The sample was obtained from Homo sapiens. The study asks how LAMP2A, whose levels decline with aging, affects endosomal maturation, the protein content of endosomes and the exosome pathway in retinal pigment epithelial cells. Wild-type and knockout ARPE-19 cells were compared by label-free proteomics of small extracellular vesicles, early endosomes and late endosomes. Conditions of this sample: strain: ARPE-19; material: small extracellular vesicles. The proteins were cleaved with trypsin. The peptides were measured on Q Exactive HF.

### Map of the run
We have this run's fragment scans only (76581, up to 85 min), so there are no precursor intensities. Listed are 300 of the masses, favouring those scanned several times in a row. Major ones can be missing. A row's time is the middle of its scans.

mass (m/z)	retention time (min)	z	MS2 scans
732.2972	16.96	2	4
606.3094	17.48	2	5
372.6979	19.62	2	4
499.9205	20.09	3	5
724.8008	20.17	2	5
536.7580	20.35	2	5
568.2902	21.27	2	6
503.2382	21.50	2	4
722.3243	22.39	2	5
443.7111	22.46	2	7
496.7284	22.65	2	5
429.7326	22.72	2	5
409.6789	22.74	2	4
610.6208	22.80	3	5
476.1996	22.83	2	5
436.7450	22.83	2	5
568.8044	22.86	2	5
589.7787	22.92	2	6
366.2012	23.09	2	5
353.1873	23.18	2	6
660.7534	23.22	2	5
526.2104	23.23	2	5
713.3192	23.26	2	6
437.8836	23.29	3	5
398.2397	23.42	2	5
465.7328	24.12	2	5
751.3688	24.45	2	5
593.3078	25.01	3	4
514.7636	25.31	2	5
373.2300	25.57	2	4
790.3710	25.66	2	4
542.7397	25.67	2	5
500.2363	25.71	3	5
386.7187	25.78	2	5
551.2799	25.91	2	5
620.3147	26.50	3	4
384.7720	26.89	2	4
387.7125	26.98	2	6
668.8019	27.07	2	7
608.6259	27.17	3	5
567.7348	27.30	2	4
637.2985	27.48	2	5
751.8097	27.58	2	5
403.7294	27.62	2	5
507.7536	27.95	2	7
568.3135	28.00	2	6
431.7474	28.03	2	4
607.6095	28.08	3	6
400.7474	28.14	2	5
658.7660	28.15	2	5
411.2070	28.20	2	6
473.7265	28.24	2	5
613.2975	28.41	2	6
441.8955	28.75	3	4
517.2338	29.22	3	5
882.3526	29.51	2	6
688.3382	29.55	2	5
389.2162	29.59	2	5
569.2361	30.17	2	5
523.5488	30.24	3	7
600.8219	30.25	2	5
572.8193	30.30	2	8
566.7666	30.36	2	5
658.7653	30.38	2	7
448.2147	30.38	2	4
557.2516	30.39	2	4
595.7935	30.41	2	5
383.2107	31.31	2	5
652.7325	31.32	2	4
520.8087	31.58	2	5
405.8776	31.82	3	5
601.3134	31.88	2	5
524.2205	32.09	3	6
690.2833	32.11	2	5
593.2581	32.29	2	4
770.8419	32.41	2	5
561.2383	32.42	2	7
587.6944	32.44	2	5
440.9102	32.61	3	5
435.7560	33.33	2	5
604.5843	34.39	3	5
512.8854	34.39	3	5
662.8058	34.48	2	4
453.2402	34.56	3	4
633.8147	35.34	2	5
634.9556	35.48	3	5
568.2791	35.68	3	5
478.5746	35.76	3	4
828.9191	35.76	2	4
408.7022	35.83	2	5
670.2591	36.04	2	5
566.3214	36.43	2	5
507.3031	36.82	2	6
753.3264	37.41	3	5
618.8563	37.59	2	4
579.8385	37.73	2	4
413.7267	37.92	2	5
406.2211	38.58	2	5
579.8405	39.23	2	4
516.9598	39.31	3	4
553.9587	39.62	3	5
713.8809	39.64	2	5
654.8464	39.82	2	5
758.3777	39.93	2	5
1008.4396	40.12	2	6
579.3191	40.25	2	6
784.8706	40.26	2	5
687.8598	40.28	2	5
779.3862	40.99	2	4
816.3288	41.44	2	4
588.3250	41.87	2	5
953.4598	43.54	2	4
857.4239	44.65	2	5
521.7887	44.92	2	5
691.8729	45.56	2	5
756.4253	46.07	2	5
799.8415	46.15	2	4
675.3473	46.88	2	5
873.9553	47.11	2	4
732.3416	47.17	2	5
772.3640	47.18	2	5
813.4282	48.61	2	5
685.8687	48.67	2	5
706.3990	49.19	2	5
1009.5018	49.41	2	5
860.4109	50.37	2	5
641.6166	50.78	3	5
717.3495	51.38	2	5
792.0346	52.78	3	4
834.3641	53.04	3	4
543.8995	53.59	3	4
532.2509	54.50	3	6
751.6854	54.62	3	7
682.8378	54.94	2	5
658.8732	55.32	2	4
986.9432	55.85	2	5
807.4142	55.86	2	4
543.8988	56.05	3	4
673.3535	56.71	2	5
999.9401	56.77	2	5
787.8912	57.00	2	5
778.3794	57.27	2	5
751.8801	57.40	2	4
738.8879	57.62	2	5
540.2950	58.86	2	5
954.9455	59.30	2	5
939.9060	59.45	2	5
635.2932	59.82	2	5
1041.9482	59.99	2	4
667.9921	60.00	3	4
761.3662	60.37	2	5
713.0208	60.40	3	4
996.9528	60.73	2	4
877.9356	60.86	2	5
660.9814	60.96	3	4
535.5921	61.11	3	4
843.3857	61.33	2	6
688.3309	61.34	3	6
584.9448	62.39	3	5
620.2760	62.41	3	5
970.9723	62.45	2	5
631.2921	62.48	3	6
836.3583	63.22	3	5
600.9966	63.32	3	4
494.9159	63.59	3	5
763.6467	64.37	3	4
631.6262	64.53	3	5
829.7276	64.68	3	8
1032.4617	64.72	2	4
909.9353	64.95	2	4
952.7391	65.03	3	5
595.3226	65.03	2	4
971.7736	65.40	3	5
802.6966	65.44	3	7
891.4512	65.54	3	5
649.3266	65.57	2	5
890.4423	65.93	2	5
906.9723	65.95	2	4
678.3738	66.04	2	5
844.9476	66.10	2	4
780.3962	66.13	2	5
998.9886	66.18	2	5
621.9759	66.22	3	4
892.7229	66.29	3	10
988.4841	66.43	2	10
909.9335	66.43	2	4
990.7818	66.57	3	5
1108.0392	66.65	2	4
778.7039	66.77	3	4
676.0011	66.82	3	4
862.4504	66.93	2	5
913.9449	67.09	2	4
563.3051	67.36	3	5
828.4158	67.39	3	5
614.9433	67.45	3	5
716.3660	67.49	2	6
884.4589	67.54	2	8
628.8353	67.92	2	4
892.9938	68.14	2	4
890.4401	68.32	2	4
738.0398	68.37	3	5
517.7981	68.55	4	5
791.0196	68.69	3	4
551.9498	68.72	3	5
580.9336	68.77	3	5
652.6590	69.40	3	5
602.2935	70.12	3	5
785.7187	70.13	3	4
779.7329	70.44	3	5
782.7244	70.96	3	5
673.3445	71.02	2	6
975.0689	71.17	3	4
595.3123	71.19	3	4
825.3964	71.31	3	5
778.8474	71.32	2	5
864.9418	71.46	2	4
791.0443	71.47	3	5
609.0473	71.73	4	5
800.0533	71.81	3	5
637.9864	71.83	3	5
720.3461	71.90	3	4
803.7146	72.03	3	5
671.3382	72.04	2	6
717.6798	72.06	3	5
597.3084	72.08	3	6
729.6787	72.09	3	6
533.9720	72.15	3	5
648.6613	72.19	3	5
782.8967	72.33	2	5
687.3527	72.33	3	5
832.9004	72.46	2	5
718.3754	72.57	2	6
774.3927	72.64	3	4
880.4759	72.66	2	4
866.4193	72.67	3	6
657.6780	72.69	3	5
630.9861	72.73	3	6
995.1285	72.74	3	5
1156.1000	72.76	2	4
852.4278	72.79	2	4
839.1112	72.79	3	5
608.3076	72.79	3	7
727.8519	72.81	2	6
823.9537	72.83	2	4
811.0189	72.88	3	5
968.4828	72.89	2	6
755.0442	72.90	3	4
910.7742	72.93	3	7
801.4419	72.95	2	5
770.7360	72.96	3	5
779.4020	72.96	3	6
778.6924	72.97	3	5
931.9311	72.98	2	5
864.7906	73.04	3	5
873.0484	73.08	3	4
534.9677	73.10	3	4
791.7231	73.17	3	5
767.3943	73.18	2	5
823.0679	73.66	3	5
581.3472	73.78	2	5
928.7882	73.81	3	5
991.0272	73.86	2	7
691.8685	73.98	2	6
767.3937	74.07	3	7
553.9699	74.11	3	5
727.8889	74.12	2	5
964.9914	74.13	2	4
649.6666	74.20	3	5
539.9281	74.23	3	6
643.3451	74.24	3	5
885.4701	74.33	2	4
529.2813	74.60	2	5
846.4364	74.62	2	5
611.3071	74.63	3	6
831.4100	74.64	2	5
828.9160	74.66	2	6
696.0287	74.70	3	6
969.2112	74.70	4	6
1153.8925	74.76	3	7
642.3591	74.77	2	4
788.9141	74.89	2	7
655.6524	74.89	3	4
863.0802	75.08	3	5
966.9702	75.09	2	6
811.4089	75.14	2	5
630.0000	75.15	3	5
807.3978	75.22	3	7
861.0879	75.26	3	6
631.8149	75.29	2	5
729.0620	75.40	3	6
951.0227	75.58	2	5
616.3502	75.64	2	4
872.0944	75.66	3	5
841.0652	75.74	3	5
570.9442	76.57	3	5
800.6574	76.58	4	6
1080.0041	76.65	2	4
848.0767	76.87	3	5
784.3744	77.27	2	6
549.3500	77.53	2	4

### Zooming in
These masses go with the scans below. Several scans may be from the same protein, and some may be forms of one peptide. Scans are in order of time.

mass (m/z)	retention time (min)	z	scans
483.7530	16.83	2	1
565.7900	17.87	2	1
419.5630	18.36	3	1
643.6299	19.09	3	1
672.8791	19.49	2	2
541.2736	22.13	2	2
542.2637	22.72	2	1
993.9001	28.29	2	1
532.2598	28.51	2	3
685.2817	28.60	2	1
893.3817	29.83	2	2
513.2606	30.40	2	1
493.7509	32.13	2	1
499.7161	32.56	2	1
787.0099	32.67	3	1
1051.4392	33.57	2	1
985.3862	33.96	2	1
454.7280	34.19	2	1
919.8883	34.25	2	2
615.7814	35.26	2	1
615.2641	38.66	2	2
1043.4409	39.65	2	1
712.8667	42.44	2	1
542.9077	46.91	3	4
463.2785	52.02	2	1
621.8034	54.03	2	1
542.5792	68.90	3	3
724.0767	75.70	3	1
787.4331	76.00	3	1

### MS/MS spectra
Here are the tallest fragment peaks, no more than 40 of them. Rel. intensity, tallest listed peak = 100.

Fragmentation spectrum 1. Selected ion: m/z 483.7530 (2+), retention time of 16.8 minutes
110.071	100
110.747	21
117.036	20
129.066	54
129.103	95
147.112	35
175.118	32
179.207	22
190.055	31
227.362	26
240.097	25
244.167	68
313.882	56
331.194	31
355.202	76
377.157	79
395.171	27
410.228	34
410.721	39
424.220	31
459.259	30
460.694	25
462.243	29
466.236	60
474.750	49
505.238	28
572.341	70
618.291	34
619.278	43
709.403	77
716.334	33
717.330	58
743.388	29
Sequences that fit:
1. EQHLQSPK: 0.99
Peaks accounted for: Imm-H (110.07), y1-H2O (129.10), y1 (147.11), b2-H2O (240.10), y2 (244.17), y3 (331.19), y6^2 (355.20), b3-H2O (377.16), b3 (395.17), y7-H2O^2 (410.23), y7-NH3^2 (410.72), y4 (459.26), prec-H2O^2 (474.75), y5 (572.34), b5-H2O (618.29), b5-NH3 (619.28), y6 (709.40)

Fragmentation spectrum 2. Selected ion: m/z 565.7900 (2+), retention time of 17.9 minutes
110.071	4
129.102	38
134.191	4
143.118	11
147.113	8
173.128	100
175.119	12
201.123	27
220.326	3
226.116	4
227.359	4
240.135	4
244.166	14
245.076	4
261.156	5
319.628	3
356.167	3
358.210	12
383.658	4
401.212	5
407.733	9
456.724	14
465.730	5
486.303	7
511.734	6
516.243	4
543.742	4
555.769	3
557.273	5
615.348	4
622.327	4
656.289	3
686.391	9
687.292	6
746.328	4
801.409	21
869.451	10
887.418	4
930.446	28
Sequences that fit:
1. SLEDAEKNPK: 0.99
Peaks accounted for: y1-H2O (129.10), y1 (147.11), a2 (173.13), b2 (201.12), y2 (244.17), internal-ED (245.08), y3 (358.21), y7^2 (401.21), y8-H2O^2 (456.72), y8^2 (465.73), y4 (486.30), prec-NH3^2 (557.27), y5 (615.35), y6 (686.39), y7 (801.41), b8 (887.42), y8 (930.45)

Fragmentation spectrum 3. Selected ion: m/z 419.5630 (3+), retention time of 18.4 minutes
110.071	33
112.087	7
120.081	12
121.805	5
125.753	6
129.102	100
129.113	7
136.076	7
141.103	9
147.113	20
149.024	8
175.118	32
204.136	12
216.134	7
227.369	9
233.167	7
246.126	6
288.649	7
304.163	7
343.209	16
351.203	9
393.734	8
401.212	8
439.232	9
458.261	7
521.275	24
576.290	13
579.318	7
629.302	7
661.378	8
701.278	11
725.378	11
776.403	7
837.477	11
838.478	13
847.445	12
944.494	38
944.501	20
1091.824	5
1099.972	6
Sequences that fit:
1. SKPPATVHYTR: 0.99
Peaks accounted for: Imm-H (110.07), Imm-R-NH3 (112.09), Imm-R (129.11), Imm-Y (136.08), y1 (175.12), b2 (216.13), y4^2 (288.65), b8-NH3^2 (401.21), y3 (439.23), y9^2 (521.28), y4 (576.29), y6 (776.40), y7 (847.45), y8 (944.49)

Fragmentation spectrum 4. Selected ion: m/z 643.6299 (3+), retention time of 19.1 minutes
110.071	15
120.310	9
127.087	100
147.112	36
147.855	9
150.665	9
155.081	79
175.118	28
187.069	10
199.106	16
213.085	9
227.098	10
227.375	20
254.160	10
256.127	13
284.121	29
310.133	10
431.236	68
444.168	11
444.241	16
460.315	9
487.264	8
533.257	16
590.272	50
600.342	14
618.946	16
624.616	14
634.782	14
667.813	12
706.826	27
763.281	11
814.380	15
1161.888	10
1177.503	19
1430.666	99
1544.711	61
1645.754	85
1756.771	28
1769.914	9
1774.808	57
Sequences that fit:
1. GPETNPRPGSC[Carbamidomethyl]SVGPSSDK: 0.90
Peaks accounted for: a2 (127.09), y1 (147.11), b2 (155.08), internal-PR (254.16), a3 (256.13), b3 (284.12), y5 (533.26), y6 (590.27), y14-H2O^2 (706.83), y16-H2O^2 (814.38), y12 (1177.50), y14 (1430.67), y15 (1544.71), y16 (1645.75), y17-H2O (1756.77), y17 (1774.81)

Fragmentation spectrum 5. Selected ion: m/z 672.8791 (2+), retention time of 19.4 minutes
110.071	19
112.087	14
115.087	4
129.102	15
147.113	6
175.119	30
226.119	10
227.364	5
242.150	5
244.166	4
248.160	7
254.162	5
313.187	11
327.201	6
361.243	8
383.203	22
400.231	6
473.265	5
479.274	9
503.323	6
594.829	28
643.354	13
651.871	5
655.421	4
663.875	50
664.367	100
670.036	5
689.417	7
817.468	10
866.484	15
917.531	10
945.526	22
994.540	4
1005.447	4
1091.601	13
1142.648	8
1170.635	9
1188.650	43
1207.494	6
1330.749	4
Sequences that fit:
1. RPPQPIQQPQR: 0.99
Peaks accounted for: Imm-R-NH3 (112.09), y1 (175.12), internal-PQ (226.12), internal-IQ (242.15), b2 (254.16), y3-NH3 (383.20), y3 (400.23), b8^2 (473.27), b4 (479.27), y10^2 (594.83), prec-H2O^2 (663.88), prec-NH3^2 (664.37), b7 (817.47), y7 (866.48), a8 (917.53), b8 (945.53), y8 (994.54), y9 (1091.60), a10 (1142.65), b10 (1170.64), y10 (1188.65)

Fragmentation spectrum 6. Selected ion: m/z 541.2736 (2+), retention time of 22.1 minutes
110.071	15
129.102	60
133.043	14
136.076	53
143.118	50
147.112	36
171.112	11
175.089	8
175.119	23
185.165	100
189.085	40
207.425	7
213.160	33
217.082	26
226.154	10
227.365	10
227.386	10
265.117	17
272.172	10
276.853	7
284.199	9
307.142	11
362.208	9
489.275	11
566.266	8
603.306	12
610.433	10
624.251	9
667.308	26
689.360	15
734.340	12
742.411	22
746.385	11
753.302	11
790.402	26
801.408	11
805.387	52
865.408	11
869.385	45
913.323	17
Sequences that fit:
1. LVAMTM[Oxidation]GSGAK: 0.99
Peaks accounted for: y1-H2O (129.10), y1 (147.11), a2 (185.17), b2 (213.16), b3 (284.20), y4 (362.21), y6 (566.27), y7 (667.31), y9-CH4SO (805.39), y9 (869.39)

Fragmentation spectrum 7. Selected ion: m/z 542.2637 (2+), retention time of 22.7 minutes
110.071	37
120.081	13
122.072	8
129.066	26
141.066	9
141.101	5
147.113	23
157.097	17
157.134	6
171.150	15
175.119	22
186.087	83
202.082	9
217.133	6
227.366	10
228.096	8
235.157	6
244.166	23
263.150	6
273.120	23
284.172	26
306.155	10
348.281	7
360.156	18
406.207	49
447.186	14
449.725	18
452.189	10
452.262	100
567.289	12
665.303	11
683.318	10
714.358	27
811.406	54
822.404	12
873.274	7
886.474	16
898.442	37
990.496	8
Sequences that fit:
1. GQSPFDPAHK: 0.99
Peaks accounted for: Imm-H (110.07), Imm-F (120.08), y1 (147.11), b2 (186.09), b3 (273.12), y2 (284.17), internal-PAH (306.16), internal-PFD (360.16), y7^2 (406.21), internal-SPFD (447.19), y8^2 (449.73), y4 (452.26), y5 (567.29), internal-PFDPAH (665.30), y6 (714.36), y7 (811.41), y8 (898.44)

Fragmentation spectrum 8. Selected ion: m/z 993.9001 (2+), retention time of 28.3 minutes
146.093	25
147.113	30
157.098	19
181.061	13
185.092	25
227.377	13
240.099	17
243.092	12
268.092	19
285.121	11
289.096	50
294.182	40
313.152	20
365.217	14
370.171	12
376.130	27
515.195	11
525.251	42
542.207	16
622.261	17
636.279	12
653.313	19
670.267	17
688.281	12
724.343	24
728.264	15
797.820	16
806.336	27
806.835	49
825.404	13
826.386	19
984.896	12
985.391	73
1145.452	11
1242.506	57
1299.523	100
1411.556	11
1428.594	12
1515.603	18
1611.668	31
Sequences that fit:
1. QC[Carbamidomethyl]SPSQGPC[Carbamidomethyl]C[Carbamidomethyl]TAQC[Carbamidomethyl]AFK: 0.99
Peaks accounted for: y1 (147.11), internal-SP-CO (157.10), internal-SP (185.09), b2 (289.10), y2 (294.18), internal-PSQ (313.15), y3 (365.22), internal-PSQG (370.17), b3 (376.13), y4 (525.25), b5-H2O (542.21), y5-NH3 (636.28), y5 (653.31), b6-H2O (670.27), b6 (688.28), y6 (724.34), b7-NH3 (728.26), y14-NH3^2 (797.82), y14^2 (806.34), y14^2 iso1 (806.84), y7 (825.40), prec-H2O^2 (984.90), prec-NH3^2 (985.39), y9 (1145.45), y10 (1242.51), y11 (1299.52), y14 (1611.67)

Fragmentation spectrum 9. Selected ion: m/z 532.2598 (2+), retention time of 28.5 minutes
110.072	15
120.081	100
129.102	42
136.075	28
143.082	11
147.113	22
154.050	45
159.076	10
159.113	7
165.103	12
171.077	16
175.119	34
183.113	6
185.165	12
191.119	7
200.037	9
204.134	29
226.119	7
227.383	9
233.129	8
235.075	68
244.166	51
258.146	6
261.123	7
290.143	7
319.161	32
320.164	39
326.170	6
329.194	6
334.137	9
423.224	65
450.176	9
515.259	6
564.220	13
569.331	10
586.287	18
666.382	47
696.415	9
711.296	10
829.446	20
Sequences that fit:
1. SM[Oxidation]YPPLDPK: 0.99
Peaks accounted for: y1-H2O (129.10), Imm-Y (136.08), y1 (147.11), b2-CH4SO (171.08), b2 (235.08), y2 (244.17), internal-PLD (326.17), internal-PPLD (423.22), y5 (569.33), y6 (666.38), y7 (829.45)

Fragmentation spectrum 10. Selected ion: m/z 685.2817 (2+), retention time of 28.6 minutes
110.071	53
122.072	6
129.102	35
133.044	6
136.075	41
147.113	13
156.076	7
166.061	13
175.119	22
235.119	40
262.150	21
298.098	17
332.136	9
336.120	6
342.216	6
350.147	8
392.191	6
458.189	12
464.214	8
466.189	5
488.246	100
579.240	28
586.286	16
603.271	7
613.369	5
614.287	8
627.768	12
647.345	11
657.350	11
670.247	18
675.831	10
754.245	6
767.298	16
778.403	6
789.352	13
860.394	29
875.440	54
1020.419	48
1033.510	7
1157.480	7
Sequences that fit:
1. DPHC[Carbamidomethyl]AWDPESR: 0.99
Peaks accounted for: Imm-H (110.07), Imm-C(cam) (133.04), y1 (175.12), internal-PH (235.12), y2 (262.15), internal-HC[Carbamidomethyl] (298.10), b3-H2O (332.14), b3 (350.15), internal-PHC[Carbamidomethyl]A (466.19), y4 (488.25), y9^2 (579.24), y5 (603.27), y10^2 (627.77), b6 (767.30), y6 (789.35), y7 (860.39), y8 (1020.42), y9 (1157.48)

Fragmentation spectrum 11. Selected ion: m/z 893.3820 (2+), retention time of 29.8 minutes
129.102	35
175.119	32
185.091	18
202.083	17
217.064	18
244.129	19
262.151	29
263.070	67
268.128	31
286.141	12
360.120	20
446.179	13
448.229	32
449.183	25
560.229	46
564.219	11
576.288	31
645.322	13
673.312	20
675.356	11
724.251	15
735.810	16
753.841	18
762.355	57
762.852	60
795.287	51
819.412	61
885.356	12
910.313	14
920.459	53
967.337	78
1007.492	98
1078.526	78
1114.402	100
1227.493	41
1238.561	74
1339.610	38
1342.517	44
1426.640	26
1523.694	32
Sequences that fit:
1. M[Oxidation]DPSTC[Carbamidomethyl]ASTGSVQWSR: 0.99
Peaks accounted for: y1 (175.12), internal-PS (185.09), internal-GSV (244.13), y2 (262.15), b2 (263.07), internal-PST-H2O (268.13), internal-PST (286.14), b3 (360.12), y3 (448.23), y4 (576.29), y5 (675.36), y14-NH3^2 (753.84), y14^2 (762.36), y14^2 iso1 (762.85), y7 (819.41), y8 (920.46), y9 (1007.49), y10 (1078.53), y11 (1238.56), y12 (1339.61), y13 (1426.64), y14 (1523.69)

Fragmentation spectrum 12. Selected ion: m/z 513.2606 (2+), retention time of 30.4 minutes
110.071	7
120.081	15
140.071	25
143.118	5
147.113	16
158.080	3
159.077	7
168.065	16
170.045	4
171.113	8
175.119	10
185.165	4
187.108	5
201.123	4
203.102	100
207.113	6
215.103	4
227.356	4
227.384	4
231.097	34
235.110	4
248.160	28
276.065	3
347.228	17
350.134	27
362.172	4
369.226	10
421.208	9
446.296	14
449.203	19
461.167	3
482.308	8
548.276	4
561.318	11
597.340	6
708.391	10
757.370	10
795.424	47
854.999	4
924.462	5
Sequences that fit:
1. TESFDVVTK: 0.99
Peaks accounted for: Imm-F (120.08), y1 (147.11), internal-DV-CO (187.11), internal-VT (201.12), a2 (203.10), internal-SF-CO (207.11), internal-DV (215.10), b2 (231.10), internal-SF (235.11), y2 (248.16), y3 (347.23), internal-SFD (350.13), internal-FDV (362.17), y4 (446.30), internal-SFDV (449.20), y5 (561.32), y6 (708.39), y7 (795.42), y8 (924.46)

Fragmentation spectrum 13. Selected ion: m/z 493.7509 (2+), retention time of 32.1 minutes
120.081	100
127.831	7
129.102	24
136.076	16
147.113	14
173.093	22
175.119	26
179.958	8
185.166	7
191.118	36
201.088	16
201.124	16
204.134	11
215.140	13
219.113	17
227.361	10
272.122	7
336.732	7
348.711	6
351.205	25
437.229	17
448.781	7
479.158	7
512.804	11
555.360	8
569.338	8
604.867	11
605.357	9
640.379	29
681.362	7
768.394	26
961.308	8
Sequences that fit:
1. FASSGSVFGK: 0.99
Peaks accounted for: Imm-F (120.08), y1-H2O (129.10), y1 (147.11), a2 (191.12), y2 (204.13), b2 (219.11), y3 (351.21), y7 (681.36), y8 (768.39)

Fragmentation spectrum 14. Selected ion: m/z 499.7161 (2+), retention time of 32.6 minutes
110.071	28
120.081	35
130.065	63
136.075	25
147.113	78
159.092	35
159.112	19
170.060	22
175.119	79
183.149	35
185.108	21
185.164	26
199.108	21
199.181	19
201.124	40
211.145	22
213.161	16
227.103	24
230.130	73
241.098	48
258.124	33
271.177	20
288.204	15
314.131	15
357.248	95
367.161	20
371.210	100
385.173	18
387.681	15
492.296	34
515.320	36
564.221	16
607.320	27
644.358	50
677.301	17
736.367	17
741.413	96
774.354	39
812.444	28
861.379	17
Sequences that fit:
1. M[Oxidation]DEDGFLR: 0.99
Peaks accounted for: Imm-F (120.08), y1 (175.12), y2-NH3 (271.18), y2 (288.20), y4 (492.30), y5 (607.32), y6 (736.37)

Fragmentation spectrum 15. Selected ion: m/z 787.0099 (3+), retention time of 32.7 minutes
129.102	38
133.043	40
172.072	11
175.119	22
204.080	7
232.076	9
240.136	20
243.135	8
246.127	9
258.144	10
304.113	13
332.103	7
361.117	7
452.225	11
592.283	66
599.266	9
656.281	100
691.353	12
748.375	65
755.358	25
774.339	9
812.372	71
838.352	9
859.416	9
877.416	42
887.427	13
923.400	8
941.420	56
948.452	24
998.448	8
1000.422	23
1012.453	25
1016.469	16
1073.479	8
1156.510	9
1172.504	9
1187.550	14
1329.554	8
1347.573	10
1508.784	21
Sequences that fit:
1. EKLNEC[Carbamidomethyl]LEGNC[Carbamidomethyl]AEGVGM[Oxidation]NYR: 0.99
Peaks accounted for: Imm-C(cam) (133.04), internal-GN (172.07), y1 (175.12), internal-C[Carbamidomethyl]A-CO (204.08), internal-C[Carbamidomethyl]A (232.08), b2-H2O (240.14), internal-LE (243.14), b2 (258.14), internal-GNC[Carbamidomethyl] (332.10), internal-C[Carbamidomethyl]AE (361.12), y3 (452.23), y5-CH4SO (592.28), y4 (599.27), y5 (656.28), y6-CH4SO (691.35), y7-CH4SO (748.38), y6 (755.36), b6 (774.34), y7 (812.37), y8-CH4SO (877.42), b7 (887.43), y8-H2O (923.40), y8 (941.42), y9-CH4SO (948.45), b8-H2O (998.45), y9 (1012.45), b8 (1016.47), b9 (1073.48), y10 (1172.50), b10 (1187.55), b11-H2O (1329.55), b11 (1347.57)

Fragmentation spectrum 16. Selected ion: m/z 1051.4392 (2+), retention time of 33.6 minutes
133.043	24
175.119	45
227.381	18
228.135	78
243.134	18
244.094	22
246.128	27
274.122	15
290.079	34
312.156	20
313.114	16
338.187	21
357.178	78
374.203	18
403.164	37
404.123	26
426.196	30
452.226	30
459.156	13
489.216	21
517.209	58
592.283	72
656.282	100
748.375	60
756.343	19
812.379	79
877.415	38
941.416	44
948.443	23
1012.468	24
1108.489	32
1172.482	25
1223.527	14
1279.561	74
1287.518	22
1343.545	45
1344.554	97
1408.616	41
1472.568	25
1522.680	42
Against scan 15, this peptide measures about 257.14 Da lighter. Shared peaks include that scan's y1, y3, y5, y7, y8, y9 and y10.
Sequences that fit:
1. LNEC[Carbamidomethyl]LEGNC[Carbamidomethyl]AEGVGM[Oxidation]NYR: 0.99
Peaks accounted for: Imm-C(cam) (133.04), y1 (175.12), b2 (228.14), internal-LE (243.13), internal-NE (244.09), internal-C[Carbamidomethyl]L-CO (246.13), internal-C[Carbamidomethyl]L (274.12), internal-EC[Carbamidomethyl] (290.08), y2 (338.19), b3 (357.18), internal-EC[Carbamidomethyl]L (403.16), internal-NEC[Carbamidomethyl] (404.12), y3 (452.23), a4 (489.22), b4 (517.21), y5-CH4SO (592.28), y5 (656.28), y7-CH4SO (748.38), y7 (812.38), y8-CH4SO (877.42), y8 (941.42), y9 (1012.47), y10-CH4SO (1108.49), y10 (1172.48), y12 (1343.55)

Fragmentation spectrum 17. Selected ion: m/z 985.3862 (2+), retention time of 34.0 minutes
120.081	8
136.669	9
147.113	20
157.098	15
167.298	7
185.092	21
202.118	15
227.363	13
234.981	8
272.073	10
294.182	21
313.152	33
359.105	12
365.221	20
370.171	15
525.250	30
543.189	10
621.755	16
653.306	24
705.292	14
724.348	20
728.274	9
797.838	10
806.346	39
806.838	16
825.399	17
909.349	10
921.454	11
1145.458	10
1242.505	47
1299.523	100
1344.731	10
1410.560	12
Relative to scan 8, this peptide measures about 17.03 Da lighter. The peaks in common include that scan's y4, y5, y6, y7, y9, y10, y11 and y14^2. Moved by the same mass: scan 8's b2 to 272.07, b3 to 359.11.
Sequences that fit:
1. [Gln->pyro-Glu]-QC[Carbamidomethyl]SPSQGPC[Carbamidomethyl]C[Carbamidomethyl]TAQC[Carbamidomethyl]AFK: 0.99
Peaks accounted for: Imm-F (120.08), y1 (147.11), internal-SP-CO (157.10), internal-SP (185.09), b2 (272.07), y2 (294.18), internal-PSQ (313.15), b3 (359.11), y3 (365.22), internal-PSQG (370.17), y4 (525.25), b5 (543.19), y10^2 (621.76), y5 (653.31), y12-H2O^2 (705.29), y6 (724.35), b7 (728.27), y14-NH3^2 (797.84), y14^2 (806.35), y7 (825.40), y9 (1145.46), y10 (1242.51), y11 (1299.52), y12-NH3 (1410.56)

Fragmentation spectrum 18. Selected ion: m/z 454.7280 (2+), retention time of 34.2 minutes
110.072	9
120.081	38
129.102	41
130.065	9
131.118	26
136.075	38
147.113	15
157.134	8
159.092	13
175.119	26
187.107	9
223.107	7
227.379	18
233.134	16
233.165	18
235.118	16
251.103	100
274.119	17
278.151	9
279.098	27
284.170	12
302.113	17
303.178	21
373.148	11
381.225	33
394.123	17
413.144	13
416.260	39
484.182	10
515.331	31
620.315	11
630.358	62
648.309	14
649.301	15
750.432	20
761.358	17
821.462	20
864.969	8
Sequences that fit:
1. DYDVLAGR: 0.99
Peaks accounted for: Imm-Y (136.08), y1 (175.12), a2 (251.10), b2 (279.10), y3 (303.18), b3 (394.12), y4 (416.26), y5 (515.33), y6 (630.36)

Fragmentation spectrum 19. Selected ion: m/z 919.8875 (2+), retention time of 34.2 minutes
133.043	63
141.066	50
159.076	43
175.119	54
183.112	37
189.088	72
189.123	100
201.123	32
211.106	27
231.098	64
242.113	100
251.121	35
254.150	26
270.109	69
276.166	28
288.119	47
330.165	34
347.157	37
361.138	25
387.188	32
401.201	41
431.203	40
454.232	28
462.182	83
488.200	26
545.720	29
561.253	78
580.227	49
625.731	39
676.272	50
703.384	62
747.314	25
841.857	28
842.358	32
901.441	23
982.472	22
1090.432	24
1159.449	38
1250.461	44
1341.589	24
Sequences that fit:
1. TSASDVDADNNC[Carbamidomethyl]LGTEVA: 0.99
Peaks accounted for: Imm-C(cam) (133.04), b2 (189.09), y2 (189.12), b3-H2O (242.11), internal-GTE-H2O (270.11), internal-GTE (288.12), internal-TEV (330.17), b4 (347.16), internal-SASD (361.14), internal-GTEV (387.19), y4-H2O (401.20), b5 (462.18), b6 (561.25), b7 (676.27), b8 (747.31), b11 (1090.43), b12 (1250.46)

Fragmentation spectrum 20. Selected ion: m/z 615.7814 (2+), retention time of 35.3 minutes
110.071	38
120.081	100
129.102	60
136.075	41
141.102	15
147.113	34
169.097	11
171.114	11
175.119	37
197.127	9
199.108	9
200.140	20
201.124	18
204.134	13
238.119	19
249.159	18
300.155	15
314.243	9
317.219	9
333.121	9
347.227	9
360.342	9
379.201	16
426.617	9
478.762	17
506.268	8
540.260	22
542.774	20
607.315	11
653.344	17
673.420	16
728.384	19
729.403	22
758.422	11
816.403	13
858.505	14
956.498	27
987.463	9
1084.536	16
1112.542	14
Sequences that fit:
1. ENGNYIMYAR: 0.99
Peaks accounted for: Imm-Y (136.08), y1 (175.12), y4 (540.26), y5 (653.34), y6 (816.40), y8 (987.46)

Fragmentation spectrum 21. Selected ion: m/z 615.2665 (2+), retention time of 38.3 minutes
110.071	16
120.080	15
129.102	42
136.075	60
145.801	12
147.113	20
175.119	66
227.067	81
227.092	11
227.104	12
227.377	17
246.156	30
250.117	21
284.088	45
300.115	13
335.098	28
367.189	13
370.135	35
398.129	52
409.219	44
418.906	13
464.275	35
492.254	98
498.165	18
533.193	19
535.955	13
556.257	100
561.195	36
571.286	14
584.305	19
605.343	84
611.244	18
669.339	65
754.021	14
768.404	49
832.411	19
Sequences that fit:
1. EN[Ammonia-loss]GNYIM[Oxidation]YAR: 0.65
2. ENGN[Ammonia-loss]YIM[Oxidation]YAR: 0.10
Peaks accounted for (top candidate): Imm-Y (136.08), y1 (175.12), b2 (227.07), y2 (246.16), b3 (284.09), a4 (370.14), b4 (398.13), y3 (409.22), y4-CH4SO (492.25), y4 (556.26), b5 (561.20), y5-CH4SO (605.34), y5 (669.34), y6-CH4SO (768.40), y6 (832.41)

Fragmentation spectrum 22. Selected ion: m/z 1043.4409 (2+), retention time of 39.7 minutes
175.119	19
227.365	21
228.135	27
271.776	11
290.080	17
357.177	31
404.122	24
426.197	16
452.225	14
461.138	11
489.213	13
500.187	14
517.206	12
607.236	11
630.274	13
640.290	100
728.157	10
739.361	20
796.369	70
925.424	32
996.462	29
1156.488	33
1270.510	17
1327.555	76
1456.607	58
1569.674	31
Compared with scan 16, this peptide measures about 16.00 Da lighter. The peaks in common include that scan's b2, b3, b4, y1 and y3. Shifted by that mass: scan 16's y5 to 640.29, y7 to 796.37, y8 to 925.42, y9 to 996.46, y10 to 1156.49.
Sequences that fit:
1. LNEC[Carbamidomethyl]LEGNC[Carbamidomethyl]AEGVGMNYR: 0.99
Peaks accounted for: y1 (175.12), b2 (228.14), internal-EC[Carbamidomethyl] (290.08), b3 (357.18), internal-NEC[Carbamidomethyl] (404.12), y3 (452.23), a4 (489.21), b4-NH3 (500.19), b4 (517.21), y5 (640.29), y6 (739.36), y7 (796.37), y8 (925.42), y9 (996.46), y10 (1156.49), y11 (1270.51), y12 (1327.56), y13 (1456.61), y14 (1569.67)

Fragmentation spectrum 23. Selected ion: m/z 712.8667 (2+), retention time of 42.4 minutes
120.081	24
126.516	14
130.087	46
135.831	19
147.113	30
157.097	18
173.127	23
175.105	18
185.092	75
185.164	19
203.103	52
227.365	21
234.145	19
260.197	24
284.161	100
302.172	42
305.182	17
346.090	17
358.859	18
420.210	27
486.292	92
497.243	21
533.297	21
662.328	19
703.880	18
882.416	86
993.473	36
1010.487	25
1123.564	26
Sequences that fit:
1. TTVLQGYEIDASK: 0.99
Peaks accounted for: y1-NH3 (130.09), y1 (147.11), a2 (175.11), b2-H2O (185.09), b2 (203.10), y2 (234.15), b3-H2O (284.16), b3 (302.17), y3 (305.18), y4 (420.21), y5 (533.30), y6 (662.33), y8 (882.42), y9 (1010.49), y10 (1123.56)

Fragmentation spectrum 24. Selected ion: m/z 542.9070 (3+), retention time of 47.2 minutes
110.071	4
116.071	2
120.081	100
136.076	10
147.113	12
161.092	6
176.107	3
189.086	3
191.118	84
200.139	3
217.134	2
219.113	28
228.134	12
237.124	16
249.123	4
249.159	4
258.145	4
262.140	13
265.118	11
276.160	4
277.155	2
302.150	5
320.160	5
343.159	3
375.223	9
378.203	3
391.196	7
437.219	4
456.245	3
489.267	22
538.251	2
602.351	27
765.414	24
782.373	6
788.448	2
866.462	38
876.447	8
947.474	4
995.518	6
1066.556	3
Sequences that fit:
1. TSEDHFQPFFN[Deamidated]EK: 0.75
Peaks accounted for: Imm-H (110.07), Imm-F (120.08), y1 (147.11), a2 (161.09), b2 (189.09), y2-H2O (258.15), y2 (276.16), y5^2 (343.16), y4 (538.25), y6 (782.37)

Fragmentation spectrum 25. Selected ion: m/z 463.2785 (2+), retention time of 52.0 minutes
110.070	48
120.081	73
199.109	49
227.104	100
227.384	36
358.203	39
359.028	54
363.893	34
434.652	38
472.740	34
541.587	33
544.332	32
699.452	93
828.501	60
Sequences that fit: no peptide assigned

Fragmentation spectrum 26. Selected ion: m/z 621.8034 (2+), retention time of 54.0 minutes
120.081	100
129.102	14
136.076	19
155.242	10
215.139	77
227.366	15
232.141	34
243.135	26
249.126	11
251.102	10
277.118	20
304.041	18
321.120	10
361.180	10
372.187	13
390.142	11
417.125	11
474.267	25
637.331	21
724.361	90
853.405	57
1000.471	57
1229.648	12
Sequences that fit:
1. ELFESYIEGR: 0.99
Peaks accounted for: Imm-F (120.08), Imm-Y (136.08), a2 (215.14), y2 (232.14), b2 (243.14), internal-SY (251.10), internal-FE (277.12), y3 (361.18), b3-H2O (372.19), y4 (474.27), y5 (637.33), y6 (724.36), y7 (853.41), y8 (1000.47)

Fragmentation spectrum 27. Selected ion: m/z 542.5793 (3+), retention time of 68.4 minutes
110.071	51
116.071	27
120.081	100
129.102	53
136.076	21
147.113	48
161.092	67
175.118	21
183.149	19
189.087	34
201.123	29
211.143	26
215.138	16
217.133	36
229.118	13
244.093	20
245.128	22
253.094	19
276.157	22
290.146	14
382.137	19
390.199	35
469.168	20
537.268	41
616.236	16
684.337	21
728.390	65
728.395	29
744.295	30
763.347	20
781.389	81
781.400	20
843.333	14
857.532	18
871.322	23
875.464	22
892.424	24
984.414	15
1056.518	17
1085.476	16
Sequences that fit:
1. TSEDHFQPFFNEK: 0.99
Peaks accounted for: Imm-H (110.07), Imm-F (120.08), y1-H2O (129.10), y1 (147.11), a2 (161.09), b2 (189.09), internal-PF-CO (217.13), internal-NE (244.09), internal-PF (245.13), internal-DH (253.09), y2 (276.16), internal-EDH (382.14), y3 (390.20), internal-SEDH (469.17), y4 (537.27), y5 (684.34), y6 (781.39), y7-NH3 (892.42), y8 (1056.52)

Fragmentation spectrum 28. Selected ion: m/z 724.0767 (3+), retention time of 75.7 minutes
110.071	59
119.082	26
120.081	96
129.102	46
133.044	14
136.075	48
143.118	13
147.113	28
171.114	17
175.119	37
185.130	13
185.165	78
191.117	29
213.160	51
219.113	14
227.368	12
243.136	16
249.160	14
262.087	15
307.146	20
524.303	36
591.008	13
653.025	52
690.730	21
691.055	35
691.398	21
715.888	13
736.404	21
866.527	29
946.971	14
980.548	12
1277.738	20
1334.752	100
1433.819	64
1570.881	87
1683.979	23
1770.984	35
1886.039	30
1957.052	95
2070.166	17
Sequences that fit: unknown

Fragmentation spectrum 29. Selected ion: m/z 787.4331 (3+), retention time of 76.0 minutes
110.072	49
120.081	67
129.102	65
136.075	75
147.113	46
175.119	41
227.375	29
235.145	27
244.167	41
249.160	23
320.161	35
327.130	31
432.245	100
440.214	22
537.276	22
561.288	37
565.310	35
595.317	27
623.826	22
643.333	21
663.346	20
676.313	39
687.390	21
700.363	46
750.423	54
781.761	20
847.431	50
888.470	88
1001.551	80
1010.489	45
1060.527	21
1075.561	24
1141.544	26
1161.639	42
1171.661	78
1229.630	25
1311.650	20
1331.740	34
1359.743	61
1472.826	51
Sequences that fit:
1. VPRPDGKPDNLGLLVLDEPSTK: 0.90
Peaks accounted for: y1-H2O (129.10), y1 (147.11), internal-PDN (327.13), y4 (432.25), internal-PDNL (440.21), y5 (561.29), b5 (565.31), b11^2 (595.32), b12^2 (623.83), y6 (676.31), b7 (750.42), prec-NH3^3 (781.76), y8 (888.47), y9 (1001.55), y11 (1171.66), b12-NH3 (1229.63), a13 (1331.74), b13 (1359.74), b14 (1472.83)

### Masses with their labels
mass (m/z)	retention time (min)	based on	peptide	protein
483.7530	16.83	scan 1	EQHLQSPK	SEMA4A
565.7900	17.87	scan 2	SLEDAEKNPK	IFT46
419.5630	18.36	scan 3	SKPPATVHYTR	IFT46
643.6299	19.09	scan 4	GPETNPRPGSC[Carbamidomethyl]SVGPSSDK	SEMA4A
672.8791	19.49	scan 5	RPPQPIQQPQR	ADAM10
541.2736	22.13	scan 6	LVAMTM[Oxidation]GSGAK	TMEM98
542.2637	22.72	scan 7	GQSPFDPAHK	SEMA4A
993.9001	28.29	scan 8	QC[Carbamidomethyl]SPSQGPC[Carbamidomethyl]C[Carbamidomethyl]TAQC[Carbamidomethyl]AFK	ADAM10
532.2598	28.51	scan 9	SM[Oxidation]YPPLDPK	TMEM98
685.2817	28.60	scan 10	DPHC[Carbamidomethyl]AWDPESR	SEMA4A
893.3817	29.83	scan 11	M[Oxidation]DPSTC[Carbamidomethyl]ASTGSVQWSR	ADAM10
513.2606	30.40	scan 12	TESFDVVTK	CLDND1
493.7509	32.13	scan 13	FASSGSVFGK	TENM4
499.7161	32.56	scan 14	M[Oxidation]DEDGFLR	TENM4 (or a close relative)
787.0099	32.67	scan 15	EKLNEC[Carbamidomethyl]LEGNC[Carbamidomethyl]AEGVGM[Oxidation]NYR	F2 of Bos taurus, a contaminant
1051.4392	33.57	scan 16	LNEC[Carbamidomethyl]LEGNC[Carbamidomethyl]AEGVGM[Oxidation]NYR	F2 of Bos taurus, a contaminant
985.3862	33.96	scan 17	[Gln->pyro-Glu]-QC[Carbamidomethyl]SPSQGPC[Carbamidomethyl]C[Carbamidomethyl]TAQC[Carbamidomethyl]AFK	ADAM10
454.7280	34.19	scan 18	DYDVLAGR	TENM4 (or a close relative)
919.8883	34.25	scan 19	TSASDVDADNNC[Carbamidomethyl]LGTEVA	SEMA4A
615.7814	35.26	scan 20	ENGNYIMYAR	ADAM10
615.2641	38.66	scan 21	EN[Ammonia-loss]GNYIM[Oxidation]YAR (uncertain)	ADAM10, if the peptide is right
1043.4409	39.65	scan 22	LNEC[Carbamidomethyl]LEGNC[Carbamidomethyl]AEGVGMNYR	F2 of Bos taurus, a contaminant
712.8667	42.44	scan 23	TTVLQGYEIDASK	TENM4
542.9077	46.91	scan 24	TSEDHFQPFFN[Deamidated]EK (uncertain)	F2 of Bos taurus, a contaminant, if the peptide is right
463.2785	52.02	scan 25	unknown	-
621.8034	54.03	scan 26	ELFESYIEGR	F2 of Bos taurus, a contaminant
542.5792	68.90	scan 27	TSEDHFQPFFNEK	F2 of Bos taurus, a contaminant
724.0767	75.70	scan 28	unknown	-
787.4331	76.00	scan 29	VPRPDGKPDNLGLLVLDEPSTK	IFT46

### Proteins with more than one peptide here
- Scans 1, 4, 7, 10 and 19: 5 peptides of Semaphorin-4A (SEMA4A, Q9H3S1). These scans cover residues 174-183, 369-387, 511-521, 733-740 and 744-761 of its 761 residues.
- Scans 2, 3 and 29: 3 peptides of Intraflagellar transport protein 46 homolog (IFT46, Q9NQC8). These scans cover residues 119-140, 168-177 and 192-202 of its 304 residues.
- Scans 5, 8, 11, 17 and 20: 4 peptides of Disintegrin and metalloproteinase domain-containing protein 10 (ADAM10, O14672). These scans cover residues 411-420, 502-518, 602-617 and 724-734 of its 748 residues. Scan 21 may belong here too.
- Scans 6 and 9: 2 peptides of Transmembrane protein 98 (TMEM98, Q9Y2Y6). These scans cover residues 108-118 and 145-153 of its 226 residues.
- Scans 13, 14, 18 and 23: 4 peptides of Teneurin-4 (TENM4, Q6N022). These scans cover residues 1155-1167, 2255-2262, 2420-2427 and 2559-2568 of its 2769 residues. 2 of the peptides could also come from a close relative.
- Scans 15, 16, 22, 26 and 27: 4 peptides of Prothrombin (F2, P00735, Bos taurus), a common contaminant. These scans cover residues 99-118, 318-330 and 357-366 of its 625 residues. Scan 24 may belong here too.